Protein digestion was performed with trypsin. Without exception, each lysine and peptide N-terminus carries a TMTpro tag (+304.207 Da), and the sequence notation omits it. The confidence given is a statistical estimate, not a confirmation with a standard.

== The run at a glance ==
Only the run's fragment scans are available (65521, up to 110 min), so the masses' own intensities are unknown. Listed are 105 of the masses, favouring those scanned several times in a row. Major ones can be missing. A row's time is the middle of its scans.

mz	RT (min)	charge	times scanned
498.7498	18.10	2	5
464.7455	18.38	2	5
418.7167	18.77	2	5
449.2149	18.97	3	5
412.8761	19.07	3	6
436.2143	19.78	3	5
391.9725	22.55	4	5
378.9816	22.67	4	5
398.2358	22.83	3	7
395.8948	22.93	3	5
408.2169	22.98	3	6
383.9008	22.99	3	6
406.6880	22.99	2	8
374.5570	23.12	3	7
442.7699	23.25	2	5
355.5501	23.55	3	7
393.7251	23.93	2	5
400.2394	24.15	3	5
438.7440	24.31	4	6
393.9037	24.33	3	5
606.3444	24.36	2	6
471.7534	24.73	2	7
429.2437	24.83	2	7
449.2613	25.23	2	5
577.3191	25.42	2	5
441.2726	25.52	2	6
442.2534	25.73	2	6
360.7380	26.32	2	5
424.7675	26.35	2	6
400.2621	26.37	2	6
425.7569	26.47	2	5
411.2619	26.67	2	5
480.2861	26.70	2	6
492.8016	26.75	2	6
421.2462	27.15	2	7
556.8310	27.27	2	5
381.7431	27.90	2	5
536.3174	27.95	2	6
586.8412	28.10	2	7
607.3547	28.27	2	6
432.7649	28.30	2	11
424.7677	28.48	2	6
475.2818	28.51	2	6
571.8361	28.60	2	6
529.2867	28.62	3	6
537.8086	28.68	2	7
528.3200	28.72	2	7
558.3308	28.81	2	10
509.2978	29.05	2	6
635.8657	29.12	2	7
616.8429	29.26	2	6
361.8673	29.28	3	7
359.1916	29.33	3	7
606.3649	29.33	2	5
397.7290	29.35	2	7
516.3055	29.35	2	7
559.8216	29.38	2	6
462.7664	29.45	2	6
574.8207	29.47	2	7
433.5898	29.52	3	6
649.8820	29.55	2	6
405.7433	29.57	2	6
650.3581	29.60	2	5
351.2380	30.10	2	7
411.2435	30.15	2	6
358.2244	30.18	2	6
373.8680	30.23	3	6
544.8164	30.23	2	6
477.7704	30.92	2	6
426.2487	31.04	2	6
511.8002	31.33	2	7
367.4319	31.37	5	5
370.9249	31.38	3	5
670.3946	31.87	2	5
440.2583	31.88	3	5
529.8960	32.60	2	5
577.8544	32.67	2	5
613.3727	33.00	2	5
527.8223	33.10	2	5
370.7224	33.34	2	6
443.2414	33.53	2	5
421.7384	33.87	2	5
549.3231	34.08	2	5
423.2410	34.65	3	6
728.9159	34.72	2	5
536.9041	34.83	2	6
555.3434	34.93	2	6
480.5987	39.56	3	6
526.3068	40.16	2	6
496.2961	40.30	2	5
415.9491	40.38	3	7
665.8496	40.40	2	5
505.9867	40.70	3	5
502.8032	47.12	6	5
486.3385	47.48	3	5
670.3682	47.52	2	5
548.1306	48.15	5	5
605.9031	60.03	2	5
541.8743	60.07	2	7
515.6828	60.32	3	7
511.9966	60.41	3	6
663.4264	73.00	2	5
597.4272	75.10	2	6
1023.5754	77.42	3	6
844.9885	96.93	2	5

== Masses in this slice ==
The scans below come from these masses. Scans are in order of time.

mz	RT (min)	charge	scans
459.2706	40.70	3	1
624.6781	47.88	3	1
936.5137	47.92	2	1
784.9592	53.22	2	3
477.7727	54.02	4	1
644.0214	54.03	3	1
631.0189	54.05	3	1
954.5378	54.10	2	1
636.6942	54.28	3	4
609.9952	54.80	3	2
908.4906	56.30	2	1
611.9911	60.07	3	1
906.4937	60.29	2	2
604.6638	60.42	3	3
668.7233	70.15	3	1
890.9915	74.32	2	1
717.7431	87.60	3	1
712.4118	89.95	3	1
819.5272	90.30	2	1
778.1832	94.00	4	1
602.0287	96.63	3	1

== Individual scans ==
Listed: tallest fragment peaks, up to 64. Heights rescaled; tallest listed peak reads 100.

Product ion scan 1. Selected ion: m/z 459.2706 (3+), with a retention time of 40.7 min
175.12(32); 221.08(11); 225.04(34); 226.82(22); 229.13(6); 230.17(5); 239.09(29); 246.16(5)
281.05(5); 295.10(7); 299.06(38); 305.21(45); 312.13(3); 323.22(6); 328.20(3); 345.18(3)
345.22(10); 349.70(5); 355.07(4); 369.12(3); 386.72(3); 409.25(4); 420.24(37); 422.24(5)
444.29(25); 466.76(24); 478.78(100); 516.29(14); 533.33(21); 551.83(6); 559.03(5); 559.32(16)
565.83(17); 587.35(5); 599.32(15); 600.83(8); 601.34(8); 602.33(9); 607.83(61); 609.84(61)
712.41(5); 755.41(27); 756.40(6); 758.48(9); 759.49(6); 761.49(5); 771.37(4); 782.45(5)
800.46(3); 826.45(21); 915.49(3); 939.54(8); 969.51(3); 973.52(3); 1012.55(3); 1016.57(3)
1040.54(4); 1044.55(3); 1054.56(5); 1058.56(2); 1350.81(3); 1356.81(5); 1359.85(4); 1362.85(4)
Suggested sequence: DLAGRDVVAR
Est. probability: 0.99
Alternatives: n/a
What each peak is: y1 (175.12); y2 (246.16); y3 (345.22); y4 (444.29); y5 (559.32); y7++ (386.72); y8++ (422.24); y9++ (478.78); b1 (420.24); b2 (533.33); b5++ (409.25); b6++ (466.76); b7++ (516.29); b8++ (565.83); y2-NH3 (229.13); y3-NH3 (328.20); y6-NH3++ (349.70); y7-NH3 (755.41); y8-NH3 (826.45); y9-NH3 (939.54); b5-NH3 (800.46); b6-NH3 (915.49); cleaved tag (305.21)

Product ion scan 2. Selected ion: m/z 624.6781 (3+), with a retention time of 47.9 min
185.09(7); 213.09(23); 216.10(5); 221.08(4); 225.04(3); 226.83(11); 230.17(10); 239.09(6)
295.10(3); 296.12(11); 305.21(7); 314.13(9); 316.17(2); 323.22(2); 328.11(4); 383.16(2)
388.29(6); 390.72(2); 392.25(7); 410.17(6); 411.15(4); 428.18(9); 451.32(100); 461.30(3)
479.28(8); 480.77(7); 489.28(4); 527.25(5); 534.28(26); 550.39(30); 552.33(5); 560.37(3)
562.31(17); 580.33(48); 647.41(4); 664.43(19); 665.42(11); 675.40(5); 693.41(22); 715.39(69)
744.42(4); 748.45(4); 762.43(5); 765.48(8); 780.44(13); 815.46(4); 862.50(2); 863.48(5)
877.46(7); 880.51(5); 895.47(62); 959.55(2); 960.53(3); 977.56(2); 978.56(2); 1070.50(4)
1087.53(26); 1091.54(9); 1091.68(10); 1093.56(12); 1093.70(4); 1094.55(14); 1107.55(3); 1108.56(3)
Suggested sequence: SSTISDPDTNVK
Est. probability: 0.99
Alternatives: n/a
What each peak is: y1 (451.32); y2 (550.39); y3 (664.43); y4 (765.48); y5 (880.51); y6 (977.56); y6++ (489.28); b1 (392.25); b2 (479.28); b3 (580.33); b4 (693.41); b5 (780.44); b6 (895.47); b8 (1107.55); y3-NH3 (647.41); y4-NH3 (748.45); y5-H2O (862.50); y5-NH3 (863.48); y6-H2O (959.55); y6-NH3 (960.53); y6-NH3++ (480.77); b3-H2O (562.31); b4-H2O (675.40); b5-H2O (762.43); b6-H2O (877.46); a3 (552.33); int DP-CO (185.09); int DP (213.09); int TN (216.10); int PDT-H2O (296.12); int PDT (314.13); int DPD (328.11); int PDTN (428.18); int PDTNV (527.25); cleaved tag (305.21); y6 isotope (978.56); b8 isotope (1108.56)

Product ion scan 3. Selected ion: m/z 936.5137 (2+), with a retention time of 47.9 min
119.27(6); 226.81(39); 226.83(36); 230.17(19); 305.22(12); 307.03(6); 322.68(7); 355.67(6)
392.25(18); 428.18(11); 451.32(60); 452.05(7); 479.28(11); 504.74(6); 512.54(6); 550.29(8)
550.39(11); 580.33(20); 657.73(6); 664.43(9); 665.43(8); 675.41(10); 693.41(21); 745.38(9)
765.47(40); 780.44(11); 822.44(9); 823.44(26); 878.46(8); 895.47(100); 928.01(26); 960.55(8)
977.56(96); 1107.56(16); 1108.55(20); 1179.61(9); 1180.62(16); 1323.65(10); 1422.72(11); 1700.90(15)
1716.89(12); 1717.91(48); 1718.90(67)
Same neutral mass as scan 2, at another charge and at about the same time. The peaks in common include that scan's b5, b6, b8, y1, y2, y3, y4 and y6.
Suggested sequence: SSTISDPDTNVK
Est. probability: 0.99
Alternatives: n/a
What each peak is: y1 (451.32); y2 (550.39); y3 (664.43); y4 (765.47); y6 (977.56); y8 (1179.61); b1 (392.25); b2 (479.28); b3 (580.33); b4 (693.41); b5 (780.44); b6 (895.47); b8 (1107.56); b4-H2O (675.41); prec-NH3++ (928.01); int PDTN (428.18); cleaved tag (305.22)

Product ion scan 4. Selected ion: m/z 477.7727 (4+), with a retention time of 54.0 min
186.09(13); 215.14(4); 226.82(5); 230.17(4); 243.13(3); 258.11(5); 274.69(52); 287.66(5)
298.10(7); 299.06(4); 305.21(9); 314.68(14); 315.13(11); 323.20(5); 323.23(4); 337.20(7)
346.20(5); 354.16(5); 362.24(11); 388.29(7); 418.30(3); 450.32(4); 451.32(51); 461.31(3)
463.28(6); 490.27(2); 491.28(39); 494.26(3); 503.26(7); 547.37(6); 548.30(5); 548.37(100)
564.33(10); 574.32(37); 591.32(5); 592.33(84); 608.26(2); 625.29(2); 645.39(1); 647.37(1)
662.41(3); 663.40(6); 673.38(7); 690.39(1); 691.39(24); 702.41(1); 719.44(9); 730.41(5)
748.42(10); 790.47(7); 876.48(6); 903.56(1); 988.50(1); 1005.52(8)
Suggested sequence: GETVGQELAGNPK
Est. probability: 0.99
Alternatives: n/a
What each peak is: y1 (451.32); y2 (548.37); y2++ (274.69); y3 (662.41); y4 (719.44); y5 (790.47); y6 (903.56); b1 (362.24); b2 (491.28); b3 (592.33); b4 (691.39); b5 (748.42); b6 (876.48); b7 (1005.52); y3-NH3 (645.39); y3-NH3++ (323.20); y4-NH3 (702.41); b3-H2O (574.32); b4-H2O (673.38); b5-H2O (730.41); b7-NH3 (988.50); a2 (463.28); a3 (564.33); a4 (663.40); int GQ (186.09); int EL-CO (215.14); int EL (243.13); int QE (258.11); int GQE (315.13); cleaved tag (305.21)

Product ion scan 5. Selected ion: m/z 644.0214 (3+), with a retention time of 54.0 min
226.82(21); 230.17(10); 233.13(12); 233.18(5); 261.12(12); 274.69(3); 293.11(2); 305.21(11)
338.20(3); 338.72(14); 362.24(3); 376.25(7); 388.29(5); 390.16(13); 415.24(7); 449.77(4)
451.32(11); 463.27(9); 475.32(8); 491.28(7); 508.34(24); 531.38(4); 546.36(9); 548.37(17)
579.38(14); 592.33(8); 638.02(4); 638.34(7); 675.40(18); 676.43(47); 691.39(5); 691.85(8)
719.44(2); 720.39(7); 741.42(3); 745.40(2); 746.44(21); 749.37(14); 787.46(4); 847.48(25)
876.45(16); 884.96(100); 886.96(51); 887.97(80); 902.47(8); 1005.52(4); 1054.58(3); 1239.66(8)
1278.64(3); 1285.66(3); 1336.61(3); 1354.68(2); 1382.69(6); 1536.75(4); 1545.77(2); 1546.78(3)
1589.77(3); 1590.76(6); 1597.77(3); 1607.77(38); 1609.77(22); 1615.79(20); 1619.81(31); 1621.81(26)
Suggested sequence: unknown

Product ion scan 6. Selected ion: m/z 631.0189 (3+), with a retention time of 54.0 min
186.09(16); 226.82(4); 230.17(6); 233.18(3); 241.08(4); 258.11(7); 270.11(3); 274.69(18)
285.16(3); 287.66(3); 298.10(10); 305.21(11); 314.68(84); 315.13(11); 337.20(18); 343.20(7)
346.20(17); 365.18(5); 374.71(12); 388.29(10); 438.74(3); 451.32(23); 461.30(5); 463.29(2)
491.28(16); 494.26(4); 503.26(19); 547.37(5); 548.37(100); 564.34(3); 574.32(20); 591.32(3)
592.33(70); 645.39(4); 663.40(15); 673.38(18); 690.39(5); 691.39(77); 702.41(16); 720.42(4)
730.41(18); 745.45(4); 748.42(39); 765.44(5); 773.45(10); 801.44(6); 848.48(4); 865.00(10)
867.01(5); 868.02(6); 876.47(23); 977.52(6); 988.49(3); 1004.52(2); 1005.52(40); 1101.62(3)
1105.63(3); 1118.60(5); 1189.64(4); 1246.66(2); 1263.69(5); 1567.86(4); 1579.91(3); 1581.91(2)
Against scan 4, the neutral mass is about 17.03 Da lighter. The peaks in common include that scan's b3, b4, b5, b6, b7, y1, y2 and y2++. Moved by the same mass: scan 4's y3 to 645.39, y4 to 702.41, y5 to 773.45.
Suggested sequence: GETVGQELAGN[-17.0265]PK
Est. probability: 0.90
Alternatives: n/a
What each peak is: y1 (451.32); y2 (548.37); y2++ (274.69); y3 (645.39); y4 (702.41); y5 (773.45); b2 (491.28); b3 (592.33); b4 (691.39); b5 (748.42); b6 (876.47); b7 (1005.52); b8 (1118.60); b9 (1189.64); b10 (1246.66); y3-NH3++ (314.68); y4-NH3++ (343.20); b3-H2O (574.32); b4-H2O (673.38); b5-H2O (730.41); b7-NH3 (988.49); a2 (463.29); a3 (564.34); a4 (663.40); a5 (720.42); a6 (848.48); a7 (977.52); int GQ (186.09); int QE (258.11); int VGQ (285.16); int GQE (315.13); cleaved tag (305.21)

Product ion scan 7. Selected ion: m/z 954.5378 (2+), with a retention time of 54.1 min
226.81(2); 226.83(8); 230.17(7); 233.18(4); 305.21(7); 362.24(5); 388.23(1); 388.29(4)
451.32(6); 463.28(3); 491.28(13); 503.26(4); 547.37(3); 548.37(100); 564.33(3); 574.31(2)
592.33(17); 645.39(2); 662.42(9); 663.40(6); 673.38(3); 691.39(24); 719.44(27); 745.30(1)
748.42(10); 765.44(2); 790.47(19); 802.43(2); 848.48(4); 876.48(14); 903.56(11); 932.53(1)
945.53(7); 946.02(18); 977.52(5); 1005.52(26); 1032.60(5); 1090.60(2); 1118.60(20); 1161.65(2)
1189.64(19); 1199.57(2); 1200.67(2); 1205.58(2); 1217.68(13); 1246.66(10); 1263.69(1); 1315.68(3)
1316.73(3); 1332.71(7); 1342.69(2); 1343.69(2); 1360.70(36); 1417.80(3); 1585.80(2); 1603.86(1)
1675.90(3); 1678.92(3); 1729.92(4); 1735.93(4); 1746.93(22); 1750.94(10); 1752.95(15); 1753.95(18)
Same neutral mass as scan 4, in a different charge state and at about the same time. The peaks in common include that scan's b6, b7, y1, y2, y3, y4, y5 and y6.
Suggested sequence: GETVGQELAGNPK
Est. probability: 0.99
Alternatives: n/a
What each peak is: y1 (451.32); y2 (548.37); y3 (662.42); y4 (719.44); y5 (790.47); y6 (903.56); y7 (1032.60); y9 (1217.68); y11 (1417.80); b1 (362.24); b2 (491.28); b3 (592.33); b4 (691.39); b5 (748.42); b6 (876.48); b7 (1005.52); b8 (1118.60); b9 (1189.64); b10 (1246.66); b11 (1360.70); y3-NH3 (645.39); b3-H2O (574.31); b4-H2O (673.38); b11-H2O (1342.69); a2 (463.28); a3 (564.33); a4 (663.40); a6 (848.48); a7 (977.52); a8 (1090.60); a9 (1161.65); a11 (1332.71); prec-H2O++ (945.53); prec-NH3++ (946.02); cleaved tag (305.21); b11-H2O isotope (1343.69)

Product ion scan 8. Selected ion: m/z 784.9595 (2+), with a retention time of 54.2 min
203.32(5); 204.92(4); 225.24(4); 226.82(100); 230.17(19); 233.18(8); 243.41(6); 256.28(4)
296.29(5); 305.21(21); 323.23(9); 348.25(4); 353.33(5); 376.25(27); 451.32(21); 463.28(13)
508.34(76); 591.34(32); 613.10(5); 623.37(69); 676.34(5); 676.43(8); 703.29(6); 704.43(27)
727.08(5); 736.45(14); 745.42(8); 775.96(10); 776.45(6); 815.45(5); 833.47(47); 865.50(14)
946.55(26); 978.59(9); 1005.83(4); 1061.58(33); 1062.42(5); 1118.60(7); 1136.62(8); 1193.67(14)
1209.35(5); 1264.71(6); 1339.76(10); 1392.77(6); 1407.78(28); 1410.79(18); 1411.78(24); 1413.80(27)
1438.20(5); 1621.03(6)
Suggested sequence: ASQIEIN[+0.9840]GK
Est. probability: 0.99
Alternatives: n/a
What each peak is: y1 (451.32); y2 (508.34); y3 (623.37); y4 (736.45); y5 (865.50); y6 (978.59); y8 (1193.67); b1 (376.25); b2 (463.28); b3 (591.34); b4 (704.43); b5 (833.47); b6 (946.55); b7 (1061.58); b8 (1118.60); b5-H2O (815.45); a1 (348.25); a4 (676.43); prec-H2O++ (775.96); prec-NH3++ (776.45); cleaved tag (305.21)

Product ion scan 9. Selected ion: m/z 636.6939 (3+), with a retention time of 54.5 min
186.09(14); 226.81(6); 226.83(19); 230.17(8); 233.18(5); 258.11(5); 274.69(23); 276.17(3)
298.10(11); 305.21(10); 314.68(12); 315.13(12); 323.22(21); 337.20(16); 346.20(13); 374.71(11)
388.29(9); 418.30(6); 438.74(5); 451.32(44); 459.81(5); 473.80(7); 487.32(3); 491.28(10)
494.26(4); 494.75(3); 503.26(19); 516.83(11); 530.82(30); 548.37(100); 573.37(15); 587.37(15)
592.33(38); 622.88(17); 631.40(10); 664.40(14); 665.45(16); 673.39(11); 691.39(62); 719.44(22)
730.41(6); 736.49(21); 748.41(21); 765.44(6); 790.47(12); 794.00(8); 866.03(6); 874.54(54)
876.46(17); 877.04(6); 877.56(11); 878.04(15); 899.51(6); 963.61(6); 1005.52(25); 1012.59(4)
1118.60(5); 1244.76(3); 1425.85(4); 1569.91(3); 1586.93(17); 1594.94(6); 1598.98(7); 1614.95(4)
Same neutral mass as scan 7, at another charge and at about the same time. Recurring here: scan 7's b4, b5, b7, b8, y1, y2, y4 and y5.
Suggested sequence: GETVGQELAGNPK
Est. probability: 0.99
Alternatives: n/a
What each peak is: y1 (451.32); y2 (548.37); y2++ (274.69); y4 (719.44); y5 (790.47); b2 (491.28); b3 (592.33); b4 (691.39); b5 (748.41); b7 (1005.52); b8 (1118.60); b4-H2O (673.39); b5-H2O (730.41); int GQ (186.09); int QE (258.11); int GQE (315.13); cleaved tag (305.21)

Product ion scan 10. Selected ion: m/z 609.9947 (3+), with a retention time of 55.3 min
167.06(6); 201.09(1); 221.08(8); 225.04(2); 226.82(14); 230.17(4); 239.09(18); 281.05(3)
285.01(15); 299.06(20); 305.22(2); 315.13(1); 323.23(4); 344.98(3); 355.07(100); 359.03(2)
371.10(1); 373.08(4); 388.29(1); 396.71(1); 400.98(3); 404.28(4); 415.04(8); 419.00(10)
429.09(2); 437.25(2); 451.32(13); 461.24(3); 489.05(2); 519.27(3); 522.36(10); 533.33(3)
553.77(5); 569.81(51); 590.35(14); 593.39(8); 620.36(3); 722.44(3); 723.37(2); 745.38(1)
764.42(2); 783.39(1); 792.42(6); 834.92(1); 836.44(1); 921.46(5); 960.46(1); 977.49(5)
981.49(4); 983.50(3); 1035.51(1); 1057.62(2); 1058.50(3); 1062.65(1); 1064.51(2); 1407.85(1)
Suggested sequence: VEGW[+15.9949]ENAEAAK
Est. probability: 0.90
Alternatives: n/a
What each peak is: y1 (451.32); y2 (522.36); y3 (593.39); y4 (722.44); b1 (404.28); b2 (533.33); b3 (590.35); b4 (792.42); b5 (921.46); b6 (1035.51); a4 (764.42); cleaved tag (305.22)

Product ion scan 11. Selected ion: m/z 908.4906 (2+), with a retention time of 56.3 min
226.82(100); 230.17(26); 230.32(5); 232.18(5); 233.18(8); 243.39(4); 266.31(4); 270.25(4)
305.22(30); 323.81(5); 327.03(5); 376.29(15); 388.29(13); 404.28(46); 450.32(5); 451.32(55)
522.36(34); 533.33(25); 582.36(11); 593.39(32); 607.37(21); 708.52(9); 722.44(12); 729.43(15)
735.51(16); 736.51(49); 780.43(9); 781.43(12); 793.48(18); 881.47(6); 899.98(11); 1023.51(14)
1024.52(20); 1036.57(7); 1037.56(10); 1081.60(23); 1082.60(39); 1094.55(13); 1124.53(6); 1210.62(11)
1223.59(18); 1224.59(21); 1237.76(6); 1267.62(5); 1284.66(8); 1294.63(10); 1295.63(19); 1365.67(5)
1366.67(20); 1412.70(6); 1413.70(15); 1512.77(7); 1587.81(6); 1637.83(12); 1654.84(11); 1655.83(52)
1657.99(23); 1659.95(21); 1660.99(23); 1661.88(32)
Relative to scan 10, the neutral mass is about 12.00 Da lighter. Shared peaks include scan 10's b1, b2, y1, y2, y3 and y4. Moved by the same mass: that scan's b4 to 780.43, b6 to 1023.51.
Suggested sequence: VEGW[+3.9949]ENAEAAK
Est. probability: 0.90
Alternatives: n/a
What each peak is: y1 (451.32); y2 (522.36); y3 (593.39); y4 (722.44); y5 (793.48); y7 (1036.57); y10 (1412.70); b1 (404.28); b2 (533.33); b4 (780.43); b6 (1023.51); b7 (1094.55); b8 (1223.59); b9 (1294.63); b10 (1365.67); a1 (376.29); prec-NH3++ (899.98); cleaved tag (305.22); b8 isotope (1224.59)

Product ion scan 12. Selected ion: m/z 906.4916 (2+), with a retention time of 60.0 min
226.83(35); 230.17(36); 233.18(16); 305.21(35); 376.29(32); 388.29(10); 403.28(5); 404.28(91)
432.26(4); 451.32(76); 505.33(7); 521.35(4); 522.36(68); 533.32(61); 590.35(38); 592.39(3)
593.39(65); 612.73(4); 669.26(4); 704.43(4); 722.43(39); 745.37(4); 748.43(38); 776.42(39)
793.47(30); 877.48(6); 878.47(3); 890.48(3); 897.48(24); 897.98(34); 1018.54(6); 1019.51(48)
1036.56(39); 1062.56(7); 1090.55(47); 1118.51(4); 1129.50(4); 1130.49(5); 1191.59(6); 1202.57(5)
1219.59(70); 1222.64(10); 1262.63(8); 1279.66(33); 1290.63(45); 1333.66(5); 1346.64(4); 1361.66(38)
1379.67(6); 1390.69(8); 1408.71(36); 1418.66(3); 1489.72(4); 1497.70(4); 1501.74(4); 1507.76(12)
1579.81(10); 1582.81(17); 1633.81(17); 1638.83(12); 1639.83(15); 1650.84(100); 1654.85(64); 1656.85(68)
Against scan 11, this peptide measures about 4.00 Da lighter. The peaks in common include that scan's b1, b2, y1, y2, y3, y4, y5 and y7. Shifted by that mass: scan 11's b4 to 776.42, b6 to 1019.51, b7 to 1090.55, b8 to 1219.59, b9 to 1290.63.
Suggested sequence: VEGWENAEAAK
Est. probability: 0.99
Alternatives: n/a
What each peak is: y1 (451.32); y2 (522.36); y3 (593.39); y4 (722.43); y5 (793.47); y7 (1036.56); y8 (1222.64); y9 (1279.66); y10 (1408.71); b1 (404.28); b2 (533.32); b3 (590.35); b4 (776.42); b6 (1019.51); b7 (1090.55); b8 (1219.59); b9 (1290.63); b10 (1361.66); y4-H2O (704.43); y6-NH3 (890.48); y7-H2O (1018.54); y9-NH3 (1262.63); y10-H2O (1390.69); b8-NH3 (1202.57); a1 (376.29); a2 (505.33); a4 (748.43); a7 (1062.56); a8 (1191.59); prec-H2O++ (897.48); prec-NH3++ (897.98); cleaved tag (305.21)

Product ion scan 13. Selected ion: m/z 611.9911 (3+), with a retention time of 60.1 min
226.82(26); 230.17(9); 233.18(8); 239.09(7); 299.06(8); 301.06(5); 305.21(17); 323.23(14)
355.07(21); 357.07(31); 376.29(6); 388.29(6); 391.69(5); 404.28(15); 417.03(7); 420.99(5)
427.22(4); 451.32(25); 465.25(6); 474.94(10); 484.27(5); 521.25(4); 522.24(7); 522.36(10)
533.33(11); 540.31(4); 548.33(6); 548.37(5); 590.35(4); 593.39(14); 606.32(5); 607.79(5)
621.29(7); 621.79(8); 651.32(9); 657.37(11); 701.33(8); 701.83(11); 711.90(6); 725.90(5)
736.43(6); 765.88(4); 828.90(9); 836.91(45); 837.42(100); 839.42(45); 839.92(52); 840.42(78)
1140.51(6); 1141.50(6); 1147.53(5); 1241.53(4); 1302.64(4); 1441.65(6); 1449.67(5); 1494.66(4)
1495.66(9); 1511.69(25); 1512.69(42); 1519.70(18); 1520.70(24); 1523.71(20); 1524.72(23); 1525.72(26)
Suggested sequence: VEGWENAEAAK plus a sodium ion in place of a proton (+21.982 Da), site not determined
Est. probability: 0.40
Alternatives: something else, probability 0.60
What each peak is: y1 (451.32); y2 (522.36); y3 (593.39); y6++ (465.25); y9++ (651.32); b1 (404.28); b2 (533.33); b3 (590.35); a1 (376.29); prec-NH3+++ (606.32); cleaved tag (305.21)

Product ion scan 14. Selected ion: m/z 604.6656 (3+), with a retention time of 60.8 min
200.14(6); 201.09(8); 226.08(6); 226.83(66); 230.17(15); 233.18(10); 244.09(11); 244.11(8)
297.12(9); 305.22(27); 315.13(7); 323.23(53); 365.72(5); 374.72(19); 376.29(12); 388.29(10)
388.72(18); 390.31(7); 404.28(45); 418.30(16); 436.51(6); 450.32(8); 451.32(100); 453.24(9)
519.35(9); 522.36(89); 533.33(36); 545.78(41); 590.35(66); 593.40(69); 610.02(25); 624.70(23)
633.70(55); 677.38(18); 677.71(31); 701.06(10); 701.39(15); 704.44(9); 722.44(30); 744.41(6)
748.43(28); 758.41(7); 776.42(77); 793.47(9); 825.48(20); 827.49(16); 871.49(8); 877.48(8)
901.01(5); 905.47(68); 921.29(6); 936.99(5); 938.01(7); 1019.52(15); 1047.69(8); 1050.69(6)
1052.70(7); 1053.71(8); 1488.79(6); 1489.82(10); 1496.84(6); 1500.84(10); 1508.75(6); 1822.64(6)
Same neutral mass as scan 12, in a different charge state. Recurring here: scan 12's b3, b4, b6, y1, y2, y3, y4 and y5.
Suggested sequence: VEGWENAEAAK
Est. probability: 0.99
Alternatives: n/a
What each peak is: y1 (451.32); y2 (522.36); y3 (593.40); y4 (722.44); y5 (793.47); b1 (404.28); b2 (533.33); b3 (590.35); b4 (776.42); b5 (905.47); b6 (1019.52); a1 (376.29); a4 (748.43); a5 (877.48); int AE (201.09); int EN-H2O (226.08); int EN (244.09); int GW (244.11); int ENA-H2O (297.12); int ENA (315.13); cleaved tag (305.22)

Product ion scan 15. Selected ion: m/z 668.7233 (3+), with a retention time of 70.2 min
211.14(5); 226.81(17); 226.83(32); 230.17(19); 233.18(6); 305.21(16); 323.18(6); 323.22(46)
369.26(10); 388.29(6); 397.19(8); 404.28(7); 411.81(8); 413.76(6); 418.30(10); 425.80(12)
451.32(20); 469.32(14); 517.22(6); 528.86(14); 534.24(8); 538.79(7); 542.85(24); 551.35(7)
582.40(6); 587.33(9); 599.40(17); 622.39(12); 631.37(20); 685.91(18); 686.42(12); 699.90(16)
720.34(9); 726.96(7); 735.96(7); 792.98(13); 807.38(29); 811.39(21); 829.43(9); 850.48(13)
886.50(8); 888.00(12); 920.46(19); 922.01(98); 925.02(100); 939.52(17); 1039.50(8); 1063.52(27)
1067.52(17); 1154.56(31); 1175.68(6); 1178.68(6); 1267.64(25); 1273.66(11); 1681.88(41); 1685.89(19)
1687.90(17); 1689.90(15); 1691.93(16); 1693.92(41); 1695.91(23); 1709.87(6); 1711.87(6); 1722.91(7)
Suggested sequence: KLSFISSVNMNR
Est. probability: 0.99
Alternatives: n/a
What each peak is: y4 (534.24); y6 (720.34); y7 (807.38); y8 (920.46); y9 (1067.52); y10 (1154.56); y11 (1267.64); b1++ (369.26); b2++ (425.80); b3++ (469.32); b4++ (542.85); b5++ (599.40); b7++ (686.42); b8++ (735.96); b9++ (792.98); y4-NH3 (517.22); b8-H2O++ (726.96); cleaved tag (305.21)

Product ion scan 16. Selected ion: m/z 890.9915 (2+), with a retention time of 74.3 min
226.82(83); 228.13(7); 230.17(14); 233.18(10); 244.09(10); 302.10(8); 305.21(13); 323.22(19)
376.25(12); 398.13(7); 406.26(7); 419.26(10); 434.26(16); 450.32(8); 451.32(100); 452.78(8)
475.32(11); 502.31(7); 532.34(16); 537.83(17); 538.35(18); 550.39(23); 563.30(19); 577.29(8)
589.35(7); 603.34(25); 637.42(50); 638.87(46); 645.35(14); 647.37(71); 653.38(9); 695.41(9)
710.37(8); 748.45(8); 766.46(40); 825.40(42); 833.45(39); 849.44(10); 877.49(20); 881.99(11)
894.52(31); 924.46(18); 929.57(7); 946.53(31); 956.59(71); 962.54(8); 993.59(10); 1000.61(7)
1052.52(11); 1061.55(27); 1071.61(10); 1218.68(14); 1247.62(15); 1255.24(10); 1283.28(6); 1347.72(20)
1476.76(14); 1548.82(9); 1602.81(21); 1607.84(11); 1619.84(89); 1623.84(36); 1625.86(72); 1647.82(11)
Suggested sequence: EEFDVQTQVLLR
Est. probability: 0.99
Alternatives: n/a
What each peak is: y8 (956.59); y9 (1071.61); y10 (1218.68); y11 (1347.72); b1 (434.26); b2 (563.30); b3 (710.37); b4 (825.40); b5 (924.46); b6 (1052.52); b10-NH3 (1476.76); a1 (406.26); prec-H2O++ (881.99); cleaved tag (305.21)

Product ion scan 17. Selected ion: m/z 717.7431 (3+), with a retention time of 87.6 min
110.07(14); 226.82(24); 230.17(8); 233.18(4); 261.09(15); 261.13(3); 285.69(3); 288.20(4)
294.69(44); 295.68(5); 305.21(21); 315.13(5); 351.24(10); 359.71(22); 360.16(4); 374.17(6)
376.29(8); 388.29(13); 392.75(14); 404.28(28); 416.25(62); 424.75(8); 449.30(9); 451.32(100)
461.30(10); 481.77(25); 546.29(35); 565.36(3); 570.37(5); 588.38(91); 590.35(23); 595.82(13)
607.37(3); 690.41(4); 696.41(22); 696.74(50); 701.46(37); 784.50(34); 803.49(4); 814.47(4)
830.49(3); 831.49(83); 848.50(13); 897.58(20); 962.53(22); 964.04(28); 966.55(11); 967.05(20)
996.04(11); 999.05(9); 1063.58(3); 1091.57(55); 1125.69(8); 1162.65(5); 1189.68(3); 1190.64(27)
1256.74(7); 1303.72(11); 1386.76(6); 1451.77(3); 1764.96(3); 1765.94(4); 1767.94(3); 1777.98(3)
Suggested sequence: VGEQLMEVLM[+15.9949]LHK
Est. probability: 0.99
Alternatives: n/a
What each peak is: y1 (451.32); y2 (588.38); y2++ (294.69); y3 (701.46); y3++ (351.24); y4 (848.50); y4++ (424.75); y7 (1189.68); b1 (404.28); b2 (461.30); b3 (590.35); b5 (831.49); b6 (962.53); b7 (1091.57); b8 (1190.64); b9 (1303.72); y2-H2O (570.37); y4-CH4SO (784.50); y4-H2O (830.49); y4-CH4SO++ (392.75); y5-CH4SO (897.58); y7-CH4SO (1125.69); y8-CH4SO (1256.74); b5-NH3 (814.47); b10-CH4SO (1386.76); a1 (376.29); a5 (803.49); a7 (1063.58); a8 (1162.65); prec-CH4SO+++ (696.41); int ME (261.09); int LM[+15.9949] (261.13); int GEQ (315.13); int MEV (360.16); int LME (374.17); imm(H) (110.07); cleaved tag (305.21); prec-CH4SO+++ isotope (696.74)

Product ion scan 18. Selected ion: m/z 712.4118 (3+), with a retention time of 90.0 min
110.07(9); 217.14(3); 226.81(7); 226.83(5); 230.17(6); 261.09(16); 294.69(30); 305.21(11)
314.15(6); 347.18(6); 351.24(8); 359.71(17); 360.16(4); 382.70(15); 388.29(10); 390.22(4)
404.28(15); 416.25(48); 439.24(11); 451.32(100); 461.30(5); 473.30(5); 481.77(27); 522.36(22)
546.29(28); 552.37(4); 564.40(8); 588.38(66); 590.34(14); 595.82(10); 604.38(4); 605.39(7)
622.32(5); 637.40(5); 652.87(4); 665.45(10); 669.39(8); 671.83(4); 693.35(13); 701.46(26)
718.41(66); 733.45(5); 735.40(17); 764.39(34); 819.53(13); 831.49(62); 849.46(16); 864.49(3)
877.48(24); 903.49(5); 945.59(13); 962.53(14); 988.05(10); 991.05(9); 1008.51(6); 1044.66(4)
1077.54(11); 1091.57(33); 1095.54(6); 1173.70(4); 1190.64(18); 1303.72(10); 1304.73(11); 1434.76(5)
Compared with scan 17, the neutral mass is about 15.99 Da lighter. The peaks in common include that scan's b7, b8, b9, y1, y2, y2++, y3 and y3++. Shifted by that mass: scan 17's y7 to 1173.70.
Suggested sequence: VGEQLMEVLMLHK
Est. probability: 0.99
Alternatives: n/a
What each peak is: y1 (451.32); y2 (588.38); y2++ (294.69); y3 (701.46); y3++ (351.24); y5 (945.59); y5++ (473.30); y6 (1044.66); y7 (1173.70); y8 (1304.73); y8++ (652.87); b1 (404.28); b2 (461.30); b3 (590.34); b4 (718.41); b5 (831.49); b6 (962.53); b7 (1091.57); b8 (1190.64); b9 (1303.72); b10 (1434.76); int ME (261.09); int MEV (360.16); imm(H) (110.07); cleaved tag (305.21)
Looks chimeric with: EMGIPAIVSIPGLTK (3+), giving y2 (552.37); b3 (622.32); y3 (665.45); b4 (735.40); y5 (819.53); b6 (903.49)

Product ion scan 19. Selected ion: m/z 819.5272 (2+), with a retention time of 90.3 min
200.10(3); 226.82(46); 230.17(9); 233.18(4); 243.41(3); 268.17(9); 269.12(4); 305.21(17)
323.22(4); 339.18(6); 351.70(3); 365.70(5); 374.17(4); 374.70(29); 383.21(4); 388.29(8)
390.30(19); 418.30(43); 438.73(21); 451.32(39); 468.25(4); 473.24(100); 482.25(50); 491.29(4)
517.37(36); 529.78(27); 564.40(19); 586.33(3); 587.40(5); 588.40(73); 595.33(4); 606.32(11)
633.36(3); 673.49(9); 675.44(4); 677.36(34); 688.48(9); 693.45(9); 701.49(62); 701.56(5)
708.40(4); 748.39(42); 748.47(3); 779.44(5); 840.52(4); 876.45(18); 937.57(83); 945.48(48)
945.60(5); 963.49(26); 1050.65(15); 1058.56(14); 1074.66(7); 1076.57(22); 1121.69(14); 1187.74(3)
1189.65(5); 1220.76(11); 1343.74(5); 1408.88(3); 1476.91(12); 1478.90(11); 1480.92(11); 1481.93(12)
Suggested sequence: LVALPFELK
Est. probability: 0.99
Alternatives: n/a
What each peak is: y1 (451.32); y2 (564.40); y3 (693.45); y4 (840.52); y5 (937.57); y6 (1050.65); y7 (1121.69); y8 (1220.76); b1 (418.30); b2 (517.37); b3 (588.40); b4 (701.49); b6 (945.60); b7 (1074.66); b8 (1187.74); y3-H2O (675.44); a1 (390.30); a4 (673.49); int PFE (374.17); cleaved tag (305.21)

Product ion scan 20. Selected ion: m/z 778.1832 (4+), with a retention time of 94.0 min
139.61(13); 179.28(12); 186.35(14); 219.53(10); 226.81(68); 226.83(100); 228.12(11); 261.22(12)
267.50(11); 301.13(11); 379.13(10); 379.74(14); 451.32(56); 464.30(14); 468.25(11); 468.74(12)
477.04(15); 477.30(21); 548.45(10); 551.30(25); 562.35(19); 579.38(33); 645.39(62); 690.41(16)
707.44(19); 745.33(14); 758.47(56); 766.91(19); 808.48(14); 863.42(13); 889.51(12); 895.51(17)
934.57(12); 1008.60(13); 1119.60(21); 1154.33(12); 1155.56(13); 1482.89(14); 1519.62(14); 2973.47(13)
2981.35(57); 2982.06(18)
Suggested sequence: ATPALMTEWNLLQQSLLSTQQK
Est. probability: 0.99
Alternatives: n/a
What each peak is: y1 (451.32); y2 (579.38); y3 (707.44); y4 (808.48); y5 (895.51); y6 (1008.60); b2 (477.30); b4 (645.39); b5 (758.47); b6 (889.51); b8 (1119.60); y2-NH3 (562.35); y3-NH3 (690.41)

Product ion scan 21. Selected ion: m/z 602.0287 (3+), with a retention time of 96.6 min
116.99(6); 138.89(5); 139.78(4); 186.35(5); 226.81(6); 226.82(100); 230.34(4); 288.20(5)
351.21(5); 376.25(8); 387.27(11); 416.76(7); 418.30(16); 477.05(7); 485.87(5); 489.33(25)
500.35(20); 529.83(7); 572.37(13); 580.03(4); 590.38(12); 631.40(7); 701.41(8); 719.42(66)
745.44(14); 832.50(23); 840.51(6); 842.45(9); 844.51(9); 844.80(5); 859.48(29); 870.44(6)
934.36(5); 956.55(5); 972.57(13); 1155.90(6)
Suggested sequence: ALTELLNNMLVIR
Est. probability: 0.99
Alternatives: n/a
What each peak is: y2 (288.20); y3 (387.27); y4 (500.35); y5 (631.40); y6 (745.44); y7 (859.48); y8 (972.57); b1 (376.25); b2 (489.33); b3 (590.38); b4 (719.42); b5 (832.50); y7-NH3 (842.45); b3-H2O (572.37); b4-H2O (701.41)

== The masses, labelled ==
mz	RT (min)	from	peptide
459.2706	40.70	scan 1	DLAGRDVVAR
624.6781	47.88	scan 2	SSTISDPDTNVK
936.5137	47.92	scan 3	SSTISDPDTNVK
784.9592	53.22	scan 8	ASQIEIN[+0.9840]GK
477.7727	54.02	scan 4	GETVGQELAGNPK
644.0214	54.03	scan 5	no label
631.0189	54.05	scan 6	GETVGQELAGN[-17.0265]PK
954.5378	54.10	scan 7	GETVGQELAGNPK
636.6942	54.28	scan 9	GETVGQELAGNPK
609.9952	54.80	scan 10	VEGW[+15.9949]ENAEAAK
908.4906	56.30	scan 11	VEGW[+3.9949]ENAEAAK
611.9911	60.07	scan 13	VEGWENAEAAK, carrying a sodium ion in place of a proton (+21.982 Da) at an undetermined site (only a guess)
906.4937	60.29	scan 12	VEGWENAEAAK
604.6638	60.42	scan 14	VEGWENAEAAK
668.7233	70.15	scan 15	KLSFISSVNMNR
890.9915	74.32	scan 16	EEFDVQTQVLLR
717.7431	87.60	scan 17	VGEQLMEVLM[+15.9949]LHK
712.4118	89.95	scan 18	VGEQLMEVLMLHK
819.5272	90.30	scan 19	LVALPFELK
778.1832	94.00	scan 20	ATPALMTEWNLLQQSLLSTQQK
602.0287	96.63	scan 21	ALTELLNNMLVIR